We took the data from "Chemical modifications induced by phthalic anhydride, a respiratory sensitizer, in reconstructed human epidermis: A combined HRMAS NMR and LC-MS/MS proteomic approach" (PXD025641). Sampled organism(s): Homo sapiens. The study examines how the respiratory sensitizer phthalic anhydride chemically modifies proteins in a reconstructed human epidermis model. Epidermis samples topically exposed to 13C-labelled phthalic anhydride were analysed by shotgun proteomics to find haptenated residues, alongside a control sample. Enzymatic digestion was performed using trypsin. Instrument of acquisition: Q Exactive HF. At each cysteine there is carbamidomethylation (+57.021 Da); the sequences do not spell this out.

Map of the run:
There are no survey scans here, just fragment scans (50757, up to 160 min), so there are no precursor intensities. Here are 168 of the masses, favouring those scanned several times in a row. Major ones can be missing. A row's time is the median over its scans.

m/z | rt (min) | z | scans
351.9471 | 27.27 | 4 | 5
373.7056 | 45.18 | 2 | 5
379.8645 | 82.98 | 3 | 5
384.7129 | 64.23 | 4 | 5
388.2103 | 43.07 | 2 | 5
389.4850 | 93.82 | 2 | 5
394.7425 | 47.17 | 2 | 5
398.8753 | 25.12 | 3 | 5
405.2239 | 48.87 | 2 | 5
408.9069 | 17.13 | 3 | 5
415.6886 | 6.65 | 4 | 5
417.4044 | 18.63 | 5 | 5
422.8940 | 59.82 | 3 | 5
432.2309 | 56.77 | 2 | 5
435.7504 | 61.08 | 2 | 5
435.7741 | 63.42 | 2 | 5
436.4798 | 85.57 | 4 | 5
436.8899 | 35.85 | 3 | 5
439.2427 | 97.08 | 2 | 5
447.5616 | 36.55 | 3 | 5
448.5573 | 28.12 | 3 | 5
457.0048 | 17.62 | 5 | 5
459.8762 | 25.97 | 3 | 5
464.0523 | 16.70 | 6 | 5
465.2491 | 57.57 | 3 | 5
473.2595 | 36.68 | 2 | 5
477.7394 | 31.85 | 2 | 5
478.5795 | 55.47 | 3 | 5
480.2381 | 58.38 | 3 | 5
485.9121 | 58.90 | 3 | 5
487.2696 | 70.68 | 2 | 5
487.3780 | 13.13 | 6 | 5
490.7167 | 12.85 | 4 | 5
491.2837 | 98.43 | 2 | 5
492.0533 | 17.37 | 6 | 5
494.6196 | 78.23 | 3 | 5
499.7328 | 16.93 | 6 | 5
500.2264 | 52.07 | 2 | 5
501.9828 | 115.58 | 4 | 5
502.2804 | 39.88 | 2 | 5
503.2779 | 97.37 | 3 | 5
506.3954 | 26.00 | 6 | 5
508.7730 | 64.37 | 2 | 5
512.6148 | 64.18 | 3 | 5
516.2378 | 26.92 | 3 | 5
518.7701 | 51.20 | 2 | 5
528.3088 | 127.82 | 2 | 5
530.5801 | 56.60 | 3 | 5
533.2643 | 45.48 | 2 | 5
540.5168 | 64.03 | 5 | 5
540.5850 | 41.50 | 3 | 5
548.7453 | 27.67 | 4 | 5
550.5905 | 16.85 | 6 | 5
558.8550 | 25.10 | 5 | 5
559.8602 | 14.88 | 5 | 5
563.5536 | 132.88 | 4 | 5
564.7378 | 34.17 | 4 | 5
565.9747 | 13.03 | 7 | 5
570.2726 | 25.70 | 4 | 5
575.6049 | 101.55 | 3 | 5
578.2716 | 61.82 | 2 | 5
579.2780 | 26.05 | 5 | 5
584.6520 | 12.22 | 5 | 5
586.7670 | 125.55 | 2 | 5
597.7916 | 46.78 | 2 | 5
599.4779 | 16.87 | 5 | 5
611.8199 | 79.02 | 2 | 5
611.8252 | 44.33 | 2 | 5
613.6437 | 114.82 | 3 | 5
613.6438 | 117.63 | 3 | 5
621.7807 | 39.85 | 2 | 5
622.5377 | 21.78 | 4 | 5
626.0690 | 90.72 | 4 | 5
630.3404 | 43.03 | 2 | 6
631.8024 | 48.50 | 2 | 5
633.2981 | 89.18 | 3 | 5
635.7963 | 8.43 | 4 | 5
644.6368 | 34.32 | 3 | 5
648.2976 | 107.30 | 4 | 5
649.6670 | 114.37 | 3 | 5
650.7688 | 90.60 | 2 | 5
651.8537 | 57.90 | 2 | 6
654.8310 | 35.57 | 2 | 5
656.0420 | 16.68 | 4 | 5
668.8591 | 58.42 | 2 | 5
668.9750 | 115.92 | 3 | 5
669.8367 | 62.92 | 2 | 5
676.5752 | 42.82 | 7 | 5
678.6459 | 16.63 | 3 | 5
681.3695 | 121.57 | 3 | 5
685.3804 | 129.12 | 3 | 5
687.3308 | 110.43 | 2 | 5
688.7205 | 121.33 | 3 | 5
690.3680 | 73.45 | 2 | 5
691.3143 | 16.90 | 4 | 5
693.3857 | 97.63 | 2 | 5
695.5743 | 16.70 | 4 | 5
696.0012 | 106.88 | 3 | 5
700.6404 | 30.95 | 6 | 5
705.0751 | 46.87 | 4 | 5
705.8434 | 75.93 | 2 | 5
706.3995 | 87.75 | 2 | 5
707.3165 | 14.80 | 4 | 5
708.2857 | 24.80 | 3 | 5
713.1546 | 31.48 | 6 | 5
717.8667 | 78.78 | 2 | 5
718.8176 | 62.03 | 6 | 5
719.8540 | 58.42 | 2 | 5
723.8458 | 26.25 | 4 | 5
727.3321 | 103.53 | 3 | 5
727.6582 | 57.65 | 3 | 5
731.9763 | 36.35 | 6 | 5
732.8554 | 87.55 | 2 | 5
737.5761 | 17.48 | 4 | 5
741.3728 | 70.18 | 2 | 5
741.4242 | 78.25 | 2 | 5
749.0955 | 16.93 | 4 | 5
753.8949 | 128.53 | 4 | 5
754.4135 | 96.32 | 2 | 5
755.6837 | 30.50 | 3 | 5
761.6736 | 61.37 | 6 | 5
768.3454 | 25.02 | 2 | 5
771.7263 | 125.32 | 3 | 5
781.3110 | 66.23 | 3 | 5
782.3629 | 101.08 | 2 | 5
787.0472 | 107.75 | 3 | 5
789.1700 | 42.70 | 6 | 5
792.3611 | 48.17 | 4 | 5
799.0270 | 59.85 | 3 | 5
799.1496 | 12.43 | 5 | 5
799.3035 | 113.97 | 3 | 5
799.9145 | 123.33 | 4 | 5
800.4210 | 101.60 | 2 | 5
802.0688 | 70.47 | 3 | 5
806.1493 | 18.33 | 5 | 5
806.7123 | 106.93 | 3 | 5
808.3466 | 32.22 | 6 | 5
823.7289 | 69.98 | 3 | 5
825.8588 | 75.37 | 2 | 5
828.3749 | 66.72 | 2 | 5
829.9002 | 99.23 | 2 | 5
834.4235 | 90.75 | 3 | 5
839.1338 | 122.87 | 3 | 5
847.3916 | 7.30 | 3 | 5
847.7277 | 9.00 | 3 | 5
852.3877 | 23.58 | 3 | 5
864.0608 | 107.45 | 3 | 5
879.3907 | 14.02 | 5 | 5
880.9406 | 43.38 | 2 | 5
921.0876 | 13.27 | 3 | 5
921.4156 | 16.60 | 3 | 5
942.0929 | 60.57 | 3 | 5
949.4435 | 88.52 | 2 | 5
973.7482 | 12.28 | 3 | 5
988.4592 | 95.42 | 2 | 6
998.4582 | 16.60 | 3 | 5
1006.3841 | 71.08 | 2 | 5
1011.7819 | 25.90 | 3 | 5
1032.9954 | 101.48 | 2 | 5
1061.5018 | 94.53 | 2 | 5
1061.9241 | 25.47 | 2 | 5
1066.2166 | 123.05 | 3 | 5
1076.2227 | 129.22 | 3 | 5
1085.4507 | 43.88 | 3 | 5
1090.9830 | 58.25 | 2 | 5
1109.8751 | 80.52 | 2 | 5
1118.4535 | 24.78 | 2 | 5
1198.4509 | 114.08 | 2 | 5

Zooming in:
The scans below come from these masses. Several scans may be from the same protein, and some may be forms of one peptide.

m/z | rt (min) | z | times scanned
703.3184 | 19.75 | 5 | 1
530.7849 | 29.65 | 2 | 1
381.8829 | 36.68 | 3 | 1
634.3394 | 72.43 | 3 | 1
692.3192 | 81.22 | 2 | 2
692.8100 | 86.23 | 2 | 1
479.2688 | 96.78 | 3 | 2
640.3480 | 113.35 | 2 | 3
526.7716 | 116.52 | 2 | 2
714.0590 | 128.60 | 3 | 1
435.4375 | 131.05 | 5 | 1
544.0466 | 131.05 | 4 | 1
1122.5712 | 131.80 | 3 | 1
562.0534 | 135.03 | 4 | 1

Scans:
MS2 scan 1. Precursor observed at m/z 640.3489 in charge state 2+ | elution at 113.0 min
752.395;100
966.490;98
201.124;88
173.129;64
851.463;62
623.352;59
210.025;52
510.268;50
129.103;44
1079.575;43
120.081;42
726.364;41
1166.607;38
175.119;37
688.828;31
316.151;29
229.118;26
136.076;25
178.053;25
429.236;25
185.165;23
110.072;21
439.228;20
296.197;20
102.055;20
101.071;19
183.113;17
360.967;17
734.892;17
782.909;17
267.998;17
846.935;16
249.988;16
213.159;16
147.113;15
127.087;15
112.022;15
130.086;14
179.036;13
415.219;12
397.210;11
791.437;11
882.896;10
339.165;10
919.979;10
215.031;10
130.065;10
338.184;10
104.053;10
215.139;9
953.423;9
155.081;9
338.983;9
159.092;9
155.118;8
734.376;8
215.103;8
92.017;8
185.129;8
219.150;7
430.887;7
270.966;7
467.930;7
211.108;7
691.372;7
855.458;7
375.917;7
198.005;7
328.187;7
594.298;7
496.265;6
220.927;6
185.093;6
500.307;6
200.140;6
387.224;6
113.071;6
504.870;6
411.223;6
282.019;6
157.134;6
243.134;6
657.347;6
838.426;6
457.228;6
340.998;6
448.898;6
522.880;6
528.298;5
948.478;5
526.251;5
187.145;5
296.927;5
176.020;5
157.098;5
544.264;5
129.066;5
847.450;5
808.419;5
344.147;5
Interpreted peaks:
752.395 → y6
966.490 → y8
201.124 → b2
173.129 → a2
851.463 → y7
623.352 → y5
510.268 → y4
1079.575 → y9
1166.607 → y10
175.119 → y1
316.151 → int SLD
229.118 → int LD
136.076 → imm. Y
429.236 → b4
439.228 → y3
296.197 → b3-H2O
102.055 → imm. E
183.113 → b2-H2O
415.219 → int SLDV
338.184 → y2
215.139 → int EI-CO
215.103 → int DV
185.129 → int IA
328.187 → int LDV
500.307 → a5
411.223 → b4-H2O
157.134 → int IA-CO
243.134 → int EI
657.347 → b6
457.228 → int LDVE
528.298 → b5
948.478 → y8-H2O
344.147 → int DVE
Matches:
- LSLDVEIATYR, probability 0.99
Protein: Keratin, type II cytoskeletal 78 (KRT78, Q8N1N4) (or a close relative)

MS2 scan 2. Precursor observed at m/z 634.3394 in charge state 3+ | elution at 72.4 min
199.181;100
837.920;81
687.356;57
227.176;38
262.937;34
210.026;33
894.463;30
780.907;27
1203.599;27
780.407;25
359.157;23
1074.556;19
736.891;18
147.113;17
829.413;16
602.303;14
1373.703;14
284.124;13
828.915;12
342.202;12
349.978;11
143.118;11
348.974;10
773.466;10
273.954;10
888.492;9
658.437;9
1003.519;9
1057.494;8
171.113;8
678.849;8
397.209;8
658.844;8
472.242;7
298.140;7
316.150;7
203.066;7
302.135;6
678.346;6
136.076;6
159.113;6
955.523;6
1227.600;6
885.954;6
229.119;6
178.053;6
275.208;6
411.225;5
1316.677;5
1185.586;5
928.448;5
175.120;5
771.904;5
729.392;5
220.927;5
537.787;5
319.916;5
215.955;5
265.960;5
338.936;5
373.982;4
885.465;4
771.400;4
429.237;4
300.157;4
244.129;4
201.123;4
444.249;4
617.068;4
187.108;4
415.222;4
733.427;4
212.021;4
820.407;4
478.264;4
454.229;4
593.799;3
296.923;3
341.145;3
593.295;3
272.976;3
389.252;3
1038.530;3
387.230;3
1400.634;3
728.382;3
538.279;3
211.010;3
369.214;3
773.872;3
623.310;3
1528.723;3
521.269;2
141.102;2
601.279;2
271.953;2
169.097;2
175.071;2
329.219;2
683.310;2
Interpreted peaks:
199.181 → a2
837.920 → y14^2
687.356 → y11^2
227.176 → b2
894.463 → y15^2
780.907 → y13^2 M+1
780.407 → y13^2
736.891 → y12^2
147.113 → y1
829.413 → y14-NH3^2
1373.703 → y11
284.124 → int DSV-H2O
828.915 → y14-H2O^2
342.202 → b3
678.849 → y11-NH3^2
298.140 → int LDS-H2O
316.150 → int LDS
203.066 → int DS
302.135 → int DSV
678.346 → y11-H2O^2
159.113 → int SV-CO
885.954 → y15-NH3^2
229.119 → int LD
275.208 → y2
411.225 → b4-H2O
771.904 → y13-H2O^2 M+1
885.465 → y15-H2O^2
771.400 → y13-H2O^2
429.237 → b4
201.123 → int LD-CO
187.108 → int SV
415.222 → int LDSV
728.382 → y12-NH3^2
169.097 → int SV-H2O
175.071 → int DS-CO
329.219 → y3-NH3
Matches:
- LLDSVEQDFH(+15.99)LEIAKK, probability 0.35
Protein: Twinfilin-2 (TWF2, Q6IBS0), if the peptide is right

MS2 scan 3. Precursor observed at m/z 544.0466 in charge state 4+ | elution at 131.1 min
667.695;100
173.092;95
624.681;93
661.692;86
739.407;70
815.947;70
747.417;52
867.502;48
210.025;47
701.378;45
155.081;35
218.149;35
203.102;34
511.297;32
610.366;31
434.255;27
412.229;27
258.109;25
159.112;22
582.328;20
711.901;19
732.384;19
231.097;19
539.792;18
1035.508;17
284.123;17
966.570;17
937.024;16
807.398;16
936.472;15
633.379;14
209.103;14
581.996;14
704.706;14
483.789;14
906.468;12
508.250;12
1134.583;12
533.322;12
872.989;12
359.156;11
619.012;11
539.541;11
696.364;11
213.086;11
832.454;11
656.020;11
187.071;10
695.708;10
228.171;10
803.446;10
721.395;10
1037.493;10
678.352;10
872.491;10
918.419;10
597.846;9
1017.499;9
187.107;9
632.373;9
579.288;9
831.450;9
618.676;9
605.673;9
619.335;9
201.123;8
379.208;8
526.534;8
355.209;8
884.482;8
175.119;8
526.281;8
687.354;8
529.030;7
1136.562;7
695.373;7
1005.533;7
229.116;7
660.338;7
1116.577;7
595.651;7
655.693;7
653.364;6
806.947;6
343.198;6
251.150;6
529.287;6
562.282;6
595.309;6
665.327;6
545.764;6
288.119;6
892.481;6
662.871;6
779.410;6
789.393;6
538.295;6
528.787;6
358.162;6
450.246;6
Interpreted peaks:
667.695 → y19^3
173.092 → b2
624.681 → y18^3
739.407 → y7
815.947 → y15^2
747.417 → y14^2
867.502 → y8
701.378 → y20^3
155.081 → b2-H2O
218.149 → y2
203.102 → int TE-CO
511.297 → y5
610.366 → y6
434.255 → y8^2
412.229 → y4
258.109 → int EGA
582.328 → y16^3 M+1
711.901 → y13^2
231.097 → int TE
539.792 → parent-NH3^4
284.123 → b3-H2O
966.570 → y9
209.103 → int HA
581.996 → y16^3
483.789 → y9^2
533.322 → y10^2
872.989 → y16^2 M+1
359.156 → b4
539.541 → parent-H2O^4
213.086 → int TE-H2O
187.071 → int EG
228.171 → int VK
721.395 → y7-H2O
872.491 → y16^2
597.846 → y11^2
605.673 → y17^3
201.123 → y2-NH3
379.208 → int GAIH
355.209 → y3
229.116 → int VE
653.364 → y12-H2O^2
806.947 → y15-H2O^2
251.150 → int IH
545.764 → b11-H2O^2
288.119 → int TEG
358.162 → int VEE
Matches:
- ATEGAIHAVEEVVKEVVGHAK, probability 0.99
Protein: Protein FAM25A (FAM25A, B3EWG3)

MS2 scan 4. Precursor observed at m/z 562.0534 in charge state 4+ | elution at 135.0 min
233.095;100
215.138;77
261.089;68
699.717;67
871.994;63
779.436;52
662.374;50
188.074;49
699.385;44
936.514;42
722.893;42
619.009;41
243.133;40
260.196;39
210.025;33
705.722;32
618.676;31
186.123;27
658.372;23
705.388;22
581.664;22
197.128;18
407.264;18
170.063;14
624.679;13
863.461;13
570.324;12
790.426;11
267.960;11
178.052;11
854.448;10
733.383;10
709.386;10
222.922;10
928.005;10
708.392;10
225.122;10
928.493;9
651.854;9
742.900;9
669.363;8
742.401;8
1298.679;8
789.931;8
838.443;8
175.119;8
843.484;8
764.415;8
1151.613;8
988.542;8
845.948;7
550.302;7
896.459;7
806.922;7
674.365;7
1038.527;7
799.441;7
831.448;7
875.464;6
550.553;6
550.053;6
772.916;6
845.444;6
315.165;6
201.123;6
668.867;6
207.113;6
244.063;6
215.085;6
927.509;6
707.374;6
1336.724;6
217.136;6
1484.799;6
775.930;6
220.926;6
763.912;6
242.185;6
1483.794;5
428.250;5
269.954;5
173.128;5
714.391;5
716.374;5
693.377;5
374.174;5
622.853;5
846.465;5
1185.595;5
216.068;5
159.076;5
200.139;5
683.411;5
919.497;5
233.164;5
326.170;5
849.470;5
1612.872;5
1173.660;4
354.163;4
Interpreted peaks:
233.095 → a2
215.138 → int EL-CO
261.089 → b2
871.994 → y14^2
779.436 → y12^2
662.374 → y16^3
936.514 → y15^2
722.893 → y11^2
243.133 → int EL
260.196 → y2
705.722 → y17^3 M+1
186.123 → int GK
658.372 → y10^2
705.388 → y17^3
581.664 → y14^3
407.264 → y3
624.679 → y15^3
570.324 → y4
928.005 → y15-NH3^2
225.122 → int EL-H2O
838.443 → b14^2
843.484 → y13^2
315.165 → int EGK
927.509 → y15-H2O^2
242.185 → y2-H2O
428.250 → int LEGK
374.174 → b3
622.853 → y9^2
683.411 → y5
Matches:
- MELEGKLEALREYLYFLK, probability 0.99
Protein: Keratin, type II cytoskeletal 78 (KRT78, Q8N1N4) (or a close relative)

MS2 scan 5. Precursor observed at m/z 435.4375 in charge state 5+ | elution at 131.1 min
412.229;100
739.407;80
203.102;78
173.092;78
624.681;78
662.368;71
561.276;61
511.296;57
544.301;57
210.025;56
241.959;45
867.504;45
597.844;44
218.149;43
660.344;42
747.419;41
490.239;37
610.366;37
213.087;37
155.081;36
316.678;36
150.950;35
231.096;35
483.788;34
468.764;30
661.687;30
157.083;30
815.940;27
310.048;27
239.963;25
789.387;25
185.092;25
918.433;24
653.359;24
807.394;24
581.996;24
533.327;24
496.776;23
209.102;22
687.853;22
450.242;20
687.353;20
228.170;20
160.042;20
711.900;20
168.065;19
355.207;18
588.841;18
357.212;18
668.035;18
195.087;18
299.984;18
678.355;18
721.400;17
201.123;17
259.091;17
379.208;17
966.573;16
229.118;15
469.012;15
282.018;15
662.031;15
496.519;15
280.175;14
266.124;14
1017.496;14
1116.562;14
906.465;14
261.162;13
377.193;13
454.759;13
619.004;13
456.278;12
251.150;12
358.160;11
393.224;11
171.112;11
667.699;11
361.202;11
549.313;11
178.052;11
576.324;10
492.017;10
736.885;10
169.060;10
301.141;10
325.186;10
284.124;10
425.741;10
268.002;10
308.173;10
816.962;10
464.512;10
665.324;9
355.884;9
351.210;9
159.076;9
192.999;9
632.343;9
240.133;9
The same neutral mass as scan 3, at another charge and at about the same time. Shared peaks include scan 3's y10^2, y11^2, y13^2, y14^2, y15^2, y16^3, y18^3 and y19^3.
Interpreted peaks:
412.229 → y4
739.407 → y7
203.102 → int TE-CO
173.092 → b2
624.681 → y18^3
662.368 → y12^2
511.296 → y5
544.301 → y15^3
867.504 → y8
597.844 → y11^2
218.149 → y2
747.419 → y14^2
490.239 → b10^2
610.366 → y6
213.087 → int TE-H2O
155.081 → b2-H2O
231.096 → int TE
483.788 → y9^2
815.940 → y15^2
653.359 → y12-H2O^2
581.996 → y16^3
533.327 → y10^2
209.102 → int HA
228.170 → int VK
711.900 → y13^2
355.207 → y3
588.841 → y11-H2O^2
357.212 → int VKE
668.035 → y19^3 M+1
195.087 → int GH
721.400 → y7-H2O
201.123 → y2-NH3
259.091 → int EE
379.208 → int GAIH
966.573 → y9
229.118 → int VE
266.124 → int GHA
456.278 → int EVVK
251.150 → int IH
358.160 → int VEE
393.224 → int AIHA
171.112 → int AV
667.699 → y19^3
361.202 → y7-H2O^2
284.124 → b3-H2O
425.741 → y8-NH3^2
308.173 → int HAV
355.884 → y10^3
Matches:
- ATEGAIHAVEEVVKEVVGHAK, probability 0.99
Protein: Protein FAM25A (FAM25A, B3EWG3)

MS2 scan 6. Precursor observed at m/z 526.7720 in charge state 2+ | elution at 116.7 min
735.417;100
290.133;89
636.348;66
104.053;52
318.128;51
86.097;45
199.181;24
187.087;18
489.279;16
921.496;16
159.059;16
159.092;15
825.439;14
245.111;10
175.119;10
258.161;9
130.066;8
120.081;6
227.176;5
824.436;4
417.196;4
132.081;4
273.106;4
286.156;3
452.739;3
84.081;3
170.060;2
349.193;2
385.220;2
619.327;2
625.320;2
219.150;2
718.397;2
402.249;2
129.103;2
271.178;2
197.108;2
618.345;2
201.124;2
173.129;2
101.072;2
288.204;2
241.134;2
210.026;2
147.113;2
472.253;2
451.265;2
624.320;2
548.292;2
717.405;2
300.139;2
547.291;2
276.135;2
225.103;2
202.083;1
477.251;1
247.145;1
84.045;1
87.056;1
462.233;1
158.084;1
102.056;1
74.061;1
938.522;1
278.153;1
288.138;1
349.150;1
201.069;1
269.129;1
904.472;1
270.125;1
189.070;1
Interpreted peaks:
735.417 → y6
290.133 → a2
636.348 → y5
104.053 → imm. M
318.128 → b2
86.097 → imm. L/I
489.279 → y4
921.496 → y7
159.092 → imm. W
175.119 → y1
258.161 → int WV-CO
120.081 → imm. F
417.196 → b3
286.156 → int WV
452.739 → y7-NH3^2
385.220 → y3-NH3
619.327 → y5-NH3
219.150 → int VF-CO
718.397 → y6-NH3
402.249 → y3
271.178 → y2-NH3
288.204 → y2
472.253 → y4-NH3
717.405 → y6-H2O
202.083 → int SN
247.145 → int VF
87.056 → imm. N
462.233 → int FSNL
349.150 → int FSN
904.472 → y7-NH3
Matches:
- MWVFSNLR, probability 0.99
Protein: Lymphocyte antigen 6 complex locus protein G6c (LY6G6C, O95867)

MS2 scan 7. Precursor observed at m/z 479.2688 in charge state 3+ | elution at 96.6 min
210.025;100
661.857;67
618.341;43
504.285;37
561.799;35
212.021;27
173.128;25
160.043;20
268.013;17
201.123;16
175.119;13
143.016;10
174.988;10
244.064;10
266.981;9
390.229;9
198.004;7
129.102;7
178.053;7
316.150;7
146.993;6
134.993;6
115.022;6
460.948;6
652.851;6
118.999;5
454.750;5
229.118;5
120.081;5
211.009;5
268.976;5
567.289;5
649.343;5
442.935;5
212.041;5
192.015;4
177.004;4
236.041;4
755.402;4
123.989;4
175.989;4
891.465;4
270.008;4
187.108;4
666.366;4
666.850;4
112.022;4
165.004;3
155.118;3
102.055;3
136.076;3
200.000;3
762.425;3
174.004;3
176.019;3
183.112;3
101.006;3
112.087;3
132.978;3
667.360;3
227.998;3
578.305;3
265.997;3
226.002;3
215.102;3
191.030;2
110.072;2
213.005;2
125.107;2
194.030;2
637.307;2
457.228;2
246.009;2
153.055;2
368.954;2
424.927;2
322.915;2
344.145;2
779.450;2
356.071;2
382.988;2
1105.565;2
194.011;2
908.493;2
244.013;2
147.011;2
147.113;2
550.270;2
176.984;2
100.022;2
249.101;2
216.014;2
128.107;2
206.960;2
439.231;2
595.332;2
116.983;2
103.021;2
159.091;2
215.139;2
Compared with scan 1, this peptide measures about 156.10 Da heavier. Recurring here: scan 1's b2 and y1. Moved by the same mass: scan 1's y3 to 595.332 (y4 here), y4 to 666.366 (y5 here), y5 to 779.450 (y6 here), y6 to 908.493 (y7 here).
Interpreted peaks:
661.857 → y11^2
618.341 → y10^2
504.285 → y8^2
561.799 → y9^2
173.128 → a2
201.123 → b2
175.119 → y1
390.229 → y6^2
316.150 → int SLD
652.851 → y11-H2O^2
454.750 → y7^2
649.343 → y5-NH3
891.465 → y7-NH3
666.366 → y5
102.055 → imm. E
136.076 → imm. Y
762.425 → y6-NH3
183.112 → b2-H2O
112.087 → imm. R-NH3
578.305 → y4-NH3
457.228 → int LDVE
344.145 → int DVE
779.450 → y6
908.493 → y7
595.332 → y4
Matches:
- LSLDVEIATYRR, probability 0.99
Protein: Keratin, type II cytoskeletal 78 (KRT78, Q8N1N4) (or a close relative)

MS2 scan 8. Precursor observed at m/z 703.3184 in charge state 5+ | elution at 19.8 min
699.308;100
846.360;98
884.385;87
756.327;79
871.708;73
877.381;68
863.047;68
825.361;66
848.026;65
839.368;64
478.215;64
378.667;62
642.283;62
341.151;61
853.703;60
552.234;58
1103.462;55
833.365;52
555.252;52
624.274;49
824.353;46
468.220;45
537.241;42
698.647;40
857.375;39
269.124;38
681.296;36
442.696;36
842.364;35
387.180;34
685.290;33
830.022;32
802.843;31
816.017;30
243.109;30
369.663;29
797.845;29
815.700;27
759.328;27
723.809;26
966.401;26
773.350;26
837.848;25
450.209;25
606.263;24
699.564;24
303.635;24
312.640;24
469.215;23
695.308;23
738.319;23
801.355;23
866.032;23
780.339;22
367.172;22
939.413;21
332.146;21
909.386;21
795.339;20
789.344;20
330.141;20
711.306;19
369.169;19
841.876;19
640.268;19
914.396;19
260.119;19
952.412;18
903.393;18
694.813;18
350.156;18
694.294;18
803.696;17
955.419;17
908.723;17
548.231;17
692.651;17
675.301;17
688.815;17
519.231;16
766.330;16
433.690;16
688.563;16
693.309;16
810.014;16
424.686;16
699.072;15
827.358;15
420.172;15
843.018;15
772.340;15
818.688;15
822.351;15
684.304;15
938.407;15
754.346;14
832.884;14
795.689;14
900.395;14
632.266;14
Interpreted peaks:
624.274 → y6
537.241 → y5
269.124 → y5^2
606.263 → y6-H2O
303.635 → y6-H2O^2
312.640 → y6^2
695.308 → y7
260.119 → y5-H2O^2
694.813 → b12-H2O^2
519.231 → y5-H2O
Matches:
- EFTTSVHFESLQMDSVSSSGVCAAFIASDSSTK, probability 0.15
- NHRTGDQEERQDYINLDESEAAAFDDEWR via the M+3 peak, probability 0.10
Different peptides fit this precursor.

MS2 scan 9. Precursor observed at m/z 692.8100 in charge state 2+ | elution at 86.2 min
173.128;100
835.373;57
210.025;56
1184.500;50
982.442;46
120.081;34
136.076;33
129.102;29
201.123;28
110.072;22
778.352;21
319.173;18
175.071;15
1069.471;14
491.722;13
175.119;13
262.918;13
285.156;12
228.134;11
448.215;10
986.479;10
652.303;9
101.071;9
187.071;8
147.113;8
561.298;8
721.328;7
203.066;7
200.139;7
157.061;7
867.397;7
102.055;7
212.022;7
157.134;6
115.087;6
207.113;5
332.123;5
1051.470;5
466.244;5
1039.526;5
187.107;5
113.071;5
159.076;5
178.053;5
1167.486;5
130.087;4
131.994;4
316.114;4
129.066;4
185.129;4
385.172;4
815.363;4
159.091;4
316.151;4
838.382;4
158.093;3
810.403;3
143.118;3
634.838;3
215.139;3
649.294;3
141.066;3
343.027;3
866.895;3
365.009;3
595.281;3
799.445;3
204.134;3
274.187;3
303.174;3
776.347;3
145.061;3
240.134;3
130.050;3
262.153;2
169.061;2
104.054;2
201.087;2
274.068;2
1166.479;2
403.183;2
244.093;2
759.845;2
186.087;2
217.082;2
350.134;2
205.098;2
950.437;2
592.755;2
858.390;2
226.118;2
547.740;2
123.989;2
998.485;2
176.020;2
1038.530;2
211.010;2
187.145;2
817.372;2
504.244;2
Interpreted peaks:
173.128 → a2
835.373 → y8
1184.500 → y11
982.442 → y9
120.081 → imm. F
201.123 → b2
778.352 → y7
319.173 → y3
175.071 → int N(+0.98)S-CO
1069.471 → y10
491.722 → y9^2
175.119 → y1
448.215 → y4
187.071 → int EG
561.298 → y5
721.328 → y6
203.066 → int N(+0.98)S
102.055 → imm. E
332.123 → int N(+0.98)SF-H2O
1051.470 → y10-H2O
159.076 → int EG-CO
385.172 → b4-H2O
316.151 → b3
158.093 → y1-NH3
649.294 → y12^2
145.061 → int GS
262.153 → y2
169.061 → int EG-H2O
403.183 → b4
350.134 → int N(+0.98)SF
205.098 → int FG
592.755 → y11^2
Matches:
- SLN(+0.98)SFGGCLEGSR, probability 0.99
Protein: Keratin, type II cytoskeletal 78 (KRT78, Q8N1N4) (or a close relative)

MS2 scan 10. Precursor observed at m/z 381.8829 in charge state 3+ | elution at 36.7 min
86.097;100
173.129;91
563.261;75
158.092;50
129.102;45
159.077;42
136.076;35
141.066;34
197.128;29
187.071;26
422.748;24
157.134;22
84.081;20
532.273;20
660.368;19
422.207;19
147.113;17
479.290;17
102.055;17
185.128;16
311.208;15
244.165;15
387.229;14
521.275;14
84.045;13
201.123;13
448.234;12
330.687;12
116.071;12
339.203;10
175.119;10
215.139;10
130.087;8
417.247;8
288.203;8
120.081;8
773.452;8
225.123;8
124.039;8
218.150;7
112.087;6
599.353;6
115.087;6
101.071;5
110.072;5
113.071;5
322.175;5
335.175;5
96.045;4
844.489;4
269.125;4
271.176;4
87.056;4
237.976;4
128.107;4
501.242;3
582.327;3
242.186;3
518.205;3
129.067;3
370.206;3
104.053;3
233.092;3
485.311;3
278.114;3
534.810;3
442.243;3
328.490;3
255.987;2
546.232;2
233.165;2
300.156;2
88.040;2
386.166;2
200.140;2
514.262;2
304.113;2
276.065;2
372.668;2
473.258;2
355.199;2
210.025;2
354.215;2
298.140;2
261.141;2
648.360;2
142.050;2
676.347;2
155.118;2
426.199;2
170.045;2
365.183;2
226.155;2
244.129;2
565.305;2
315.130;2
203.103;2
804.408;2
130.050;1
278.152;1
Interpreted peaks:
86.097 → imm. L/I
129.102 → y1-H2O
159.077 → a2
187.071 → b2
422.748 → y8^2
84.081 → imm. K-NH3
532.273 → y5
660.368 → y6
147.113 → y1
479.290 → y9^2
102.055 → imm. E
387.229 → y7^2
84.045 → imm. E-H2O
201.123 → y2-NH3
330.687 → y6^2
130.087 → y1-NH3
417.247 → y4
773.452 → y7
218.150 → y2
101.071 → imm. Q
322.175 → y6-NH3^2
844.489 → y8
534.810 → y10-H2O^2
300.156 → b3
88.040 → imm. D
386.166 → int DAQA
200.140 → y2-H2O
514.262 → y5-H2O
355.199 → b7-H2O^2
315.130 → int DAQ
Matches:
- GELALKDAQAK, probability 0.99
Protein: Keratin, type II cytoskeletal 78 (KRT78, Q8N1N4) (or a close relative)

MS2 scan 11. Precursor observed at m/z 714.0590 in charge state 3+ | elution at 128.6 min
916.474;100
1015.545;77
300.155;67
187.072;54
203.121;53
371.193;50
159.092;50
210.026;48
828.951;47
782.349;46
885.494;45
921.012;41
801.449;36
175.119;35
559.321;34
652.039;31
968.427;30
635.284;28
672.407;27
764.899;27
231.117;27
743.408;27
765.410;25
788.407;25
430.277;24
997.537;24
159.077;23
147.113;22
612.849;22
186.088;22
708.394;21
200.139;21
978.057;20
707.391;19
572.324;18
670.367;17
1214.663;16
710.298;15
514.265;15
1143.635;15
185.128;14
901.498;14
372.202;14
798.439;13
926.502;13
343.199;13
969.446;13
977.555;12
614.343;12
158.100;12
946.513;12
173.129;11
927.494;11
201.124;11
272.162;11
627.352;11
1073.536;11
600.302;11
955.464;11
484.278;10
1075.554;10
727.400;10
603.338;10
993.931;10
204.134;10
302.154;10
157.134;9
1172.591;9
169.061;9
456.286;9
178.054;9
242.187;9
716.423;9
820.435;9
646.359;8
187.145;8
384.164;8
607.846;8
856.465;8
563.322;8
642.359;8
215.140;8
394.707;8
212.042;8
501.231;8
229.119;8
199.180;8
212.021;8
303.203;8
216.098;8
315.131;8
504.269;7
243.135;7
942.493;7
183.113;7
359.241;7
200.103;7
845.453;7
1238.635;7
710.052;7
Relative to scan 10, this peptide measures about 996.53 Da heavier. Recurring here: that scan's b2 and b3. Shifted by that mass, divided by the ion's charge: scan 10's y1 to 1143.635 (y10 here), y6^2 to 828.951 (y15^2 here), y7^2 to 885.494 (y16^2 here), y8^2 to 921.012 (y17^2 here), y9^2 to 977.555 (y18^2 here).
Interpreted peaks:
916.474 → y8
1015.545 → y9
300.155 → b3
187.072 → b2
371.193 → b4
828.951 → y15^2
885.494 → y16^2
921.012 → y17^2
801.449 → y7
175.119 → y1
559.321 → y5
652.039 → y18^3
672.407 → y6
764.899 → y14^2
430.277 → y4
997.537 → b10
159.077 → a2
612.849 → b12^2
200.139 → int AK
978.057 → y18^2 M+1
707.391 → y13^2
572.324 → y10^2
670.367 → b13^2
1143.635 → y10
185.128 → int LA
798.439 → b8
926.502 → b9
343.199 → a4
977.555 → y18^2
614.343 → y17^3
272.162 → a3
484.278 → b5
727.400 → b7
157.134 → int LA-CO
169.061 → b2-H2O
456.286 → a5
242.187 → int LK
820.435 → y15-NH3^2
607.846 → y11^2
563.322 → b11^2
215.140 → int EL-CO
315.131 → int DAQ
243.135 → int EL
359.241 → y3
200.103 → int AQ
Matches:
- GELALKDAQAKVDELEAALR, probability 0.99
Protein: Keratin, type II cytoskeletal 78 (KRT78, Q8N1N4) (or a close relative)

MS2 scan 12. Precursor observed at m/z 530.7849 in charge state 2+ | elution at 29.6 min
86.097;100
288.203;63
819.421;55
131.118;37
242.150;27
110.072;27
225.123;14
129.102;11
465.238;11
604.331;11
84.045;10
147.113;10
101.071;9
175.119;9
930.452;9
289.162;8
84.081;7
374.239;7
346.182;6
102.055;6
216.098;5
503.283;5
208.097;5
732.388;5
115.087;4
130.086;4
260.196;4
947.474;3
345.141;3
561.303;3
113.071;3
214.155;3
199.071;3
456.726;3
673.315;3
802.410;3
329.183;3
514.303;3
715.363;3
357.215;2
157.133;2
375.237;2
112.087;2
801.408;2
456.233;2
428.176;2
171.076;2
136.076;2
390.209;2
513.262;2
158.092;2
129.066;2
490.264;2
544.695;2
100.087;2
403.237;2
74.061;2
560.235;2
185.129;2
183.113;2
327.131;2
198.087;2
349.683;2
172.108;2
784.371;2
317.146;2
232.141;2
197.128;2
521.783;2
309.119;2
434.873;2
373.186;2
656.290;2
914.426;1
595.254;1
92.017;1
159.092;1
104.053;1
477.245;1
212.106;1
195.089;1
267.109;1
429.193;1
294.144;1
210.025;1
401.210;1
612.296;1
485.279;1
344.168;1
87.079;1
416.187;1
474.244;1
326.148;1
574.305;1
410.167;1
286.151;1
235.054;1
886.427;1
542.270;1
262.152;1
Interpreted peaks:
86.097 → imm. L/I
819.421 → y7
242.150 → b2
225.123 → b2-NH3
129.102 → y1-H2O
465.238 → y8-H2O^2
604.331 → y5
84.045 → imm. E-H2O
147.113 → y1
101.071 → imm. Q
930.452 → y8-NH3
84.081 → imm. K-NH3
374.239 → y3
102.055 → imm. E
216.098 → int QS
503.283 → y4
732.388 → y6
130.086 → y1-NH3
260.196 → y2
947.474 → y8
345.141 → int TEN
214.155 → a2
329.183 → b3
715.363 → y6-NH3
357.215 → y3-NH3
801.408 → y7-H2O
74.061 → imm. T
327.131 → int TEN-H2O
198.087 → int QS-H2O
317.146 → int SQT
521.783 → parent-H2O^2
401.210 → y7-H2O^2
474.244 → y8^2
Matches:
- LQSQTENLK, probability 0.99
Protein: Keratin, type II cytoskeletal 78 (KRT78, Q8N1N4) (or a close relative)

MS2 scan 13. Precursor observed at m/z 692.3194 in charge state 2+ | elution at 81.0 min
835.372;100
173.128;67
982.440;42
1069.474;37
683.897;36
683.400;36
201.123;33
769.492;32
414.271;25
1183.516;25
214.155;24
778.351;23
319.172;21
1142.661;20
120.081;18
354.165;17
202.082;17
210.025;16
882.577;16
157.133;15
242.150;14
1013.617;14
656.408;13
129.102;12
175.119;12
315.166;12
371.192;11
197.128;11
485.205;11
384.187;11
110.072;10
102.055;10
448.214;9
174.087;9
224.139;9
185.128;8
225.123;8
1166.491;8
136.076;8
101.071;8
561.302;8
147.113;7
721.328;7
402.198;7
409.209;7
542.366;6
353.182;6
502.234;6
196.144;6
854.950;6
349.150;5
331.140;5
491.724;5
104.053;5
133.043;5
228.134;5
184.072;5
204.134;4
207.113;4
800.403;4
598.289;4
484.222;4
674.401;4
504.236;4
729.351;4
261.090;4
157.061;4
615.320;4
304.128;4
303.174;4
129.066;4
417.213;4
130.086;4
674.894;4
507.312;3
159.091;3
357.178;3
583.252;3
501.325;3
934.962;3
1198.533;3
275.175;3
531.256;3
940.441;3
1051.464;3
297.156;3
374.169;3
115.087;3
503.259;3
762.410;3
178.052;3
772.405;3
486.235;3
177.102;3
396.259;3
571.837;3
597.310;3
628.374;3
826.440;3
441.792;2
Against scan 9, the neutral mass is about 0.98 Da lighter. Recurring here: scan 9's y4, y5, y6, y7, y8, y9, y9^2 and y10. Moved by the same mass: scan 9's b3 to 315.166, b4 to 402.198, y11 to 1183.516.
Interpreted peaks:
835.372 → y8
173.128 → a2
982.440 → y9
1069.474 → y10
201.123 → b2
1183.516 → y11
778.351 → y7
319.172 → y3
120.081 → imm. F
202.082 → int NS
175.119 → y1
315.166 → b3
384.187 → b4-H2O
102.055 → imm. E
448.214 → y4
174.087 → int NS-CO
1166.491 → y11-NH3
561.302 → y5
721.328 → y6
402.198 → b4
349.150 → int NSF
331.140 → int NSF-H2O
491.724 → y9^2
133.043 → imm. C(cam)
228.134 → int LN
184.072 → int NS-H2O
583.252 → y11-H2O^2
531.256 → b5-H2O
1051.464 → y10-H2O
297.156 → b3-H2O
Matches:
- SLNSFGGCLEGSR, probability 0.99
Protein: Keratin, type II cytoskeletal 78 (KRT78, Q8N1N4) (or a close relative)
Likely interfering peptide: QLEMILNKPGLK, charge 2, m/z 692.41; its peaks: y1 147.113, b2 242.150, b3 371.192, y4 414.271, b4 502.234, y5 542.366, b5 615.320, y6 656.408, y7 769.492, y8 882.577, y9 1013.617, y10 1142.661

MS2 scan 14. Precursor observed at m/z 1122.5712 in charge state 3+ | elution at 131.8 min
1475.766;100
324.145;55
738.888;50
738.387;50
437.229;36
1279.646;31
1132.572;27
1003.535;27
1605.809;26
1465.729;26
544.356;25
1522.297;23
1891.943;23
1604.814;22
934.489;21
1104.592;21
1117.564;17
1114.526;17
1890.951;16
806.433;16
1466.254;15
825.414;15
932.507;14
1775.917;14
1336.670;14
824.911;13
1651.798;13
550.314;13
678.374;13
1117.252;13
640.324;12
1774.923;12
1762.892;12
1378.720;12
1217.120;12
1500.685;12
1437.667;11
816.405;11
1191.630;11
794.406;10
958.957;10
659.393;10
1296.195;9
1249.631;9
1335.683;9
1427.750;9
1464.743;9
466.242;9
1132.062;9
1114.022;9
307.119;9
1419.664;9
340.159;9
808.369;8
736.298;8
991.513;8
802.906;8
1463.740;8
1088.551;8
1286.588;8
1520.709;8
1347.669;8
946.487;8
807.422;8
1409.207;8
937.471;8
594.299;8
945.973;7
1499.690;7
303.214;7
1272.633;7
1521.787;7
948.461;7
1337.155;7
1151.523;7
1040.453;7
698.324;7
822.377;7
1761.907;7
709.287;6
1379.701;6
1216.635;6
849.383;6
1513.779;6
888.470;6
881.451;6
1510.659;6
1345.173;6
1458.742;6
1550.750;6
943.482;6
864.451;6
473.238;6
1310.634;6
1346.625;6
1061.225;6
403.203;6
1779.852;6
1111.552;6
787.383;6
Interpreted peaks:
1475.766 → y12
324.145 → b2
738.888 → y12^2 M+1
738.387 → y12^2
437.229 → b3
1279.646 → y10
1132.572 → y9
1003.535 → y8
1605.809 → y13 M+1
544.356 → y4
1522.297 → y27^2 M+1
1891.943 → b17 M+1
1604.814 → y13
934.489 → b7
1104.592 → b9
1117.564 → b20^2
1890.951 → b17
806.433 → b6
825.414 → b15^2 M+1
932.507 → y7
1775.917 → y15 M+1
824.911 → b15^2
550.314 → b4
678.374 → b5
640.324 → y10^2
1774.923 → y15
1378.720 → y11
816.405 → b15-NH3^2
1191.630 → b10
794.406 → y13-NH3^2
659.393 → y5
1335.683 → b12
1464.743 → b13 M+1
991.513 → b8
802.906 → y13^2
1463.740 → b13
937.471 → b17-NH3^2
945.973 → b17^2
303.214 → y2
1521.787 → y27^2
1761.907 → b16
1216.635 → y22^2
881.451 → b16^2
1345.173 → b24-H2O^2
1458.742 → y12-NH3
943.482 → y16-NH3^2
473.238 → int EPVF
Matches:
- WHLLQQQGLSGSQQGLEPVFEACLDQLRK, probability 0.99
Protein: Keratin, type II cytoskeletal 78 (KRT78, Q8N1N4) (or a close relative)

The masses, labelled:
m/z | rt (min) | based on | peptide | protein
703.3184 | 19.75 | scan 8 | EFTTSVHFESLQMDSVSSSGVCAAFIASDSSTK (only a guess) | -
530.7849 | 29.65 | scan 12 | LQSQTENLK | KRT78 (or a close relative)
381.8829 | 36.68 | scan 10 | GELALKDAQAK | KRT78 (or a close relative)
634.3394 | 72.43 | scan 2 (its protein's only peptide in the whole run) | LLDSVEQDFH(+15.99)LEIAKK (only a guess) | TWF2, if the peptide is right (rests on one peptide)
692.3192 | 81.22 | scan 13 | SLNSFGGCLEGSR | KRT78 (or a close relative)
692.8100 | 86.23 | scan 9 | SLN(+0.98)SFGGCLEGSR | KRT78 (or a close relative)
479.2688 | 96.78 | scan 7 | LSLDVEIATYRR | KRT78 (or a close relative)
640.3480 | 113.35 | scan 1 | LSLDVEIATYR | KRT78 (or a close relative)
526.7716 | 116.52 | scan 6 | MWVFSNLR | LY6G6C
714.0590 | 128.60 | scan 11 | GELALKDAQAKVDELEAALR | KRT78 (or a close relative)
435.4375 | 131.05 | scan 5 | ATEGAIHAVEEVVKEVVGHAK | FAM25A
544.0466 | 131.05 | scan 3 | ATEGAIHAVEEVVKEVVGHAK | FAM25A
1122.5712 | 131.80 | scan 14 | WHLLQQQGLSGSQQGLEPVFEACLDQLRK | KRT78 (or a close relative)
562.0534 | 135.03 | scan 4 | MELEGKLEALREYLYFLK | KRT78 (or a close relative)

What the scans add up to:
- Scans 1, 4, 7, 9, 10, 11, 12, 13 and 14: 8 peptides of Keratin, type II cytoskeletal 78 (KRT78, Q8N1N4). These scans cover residues 40-52, 143-171, 230-247, 339-347, 364-383 and 404-415 of its 520 residues. 1 of the peptides could also come from a close relative.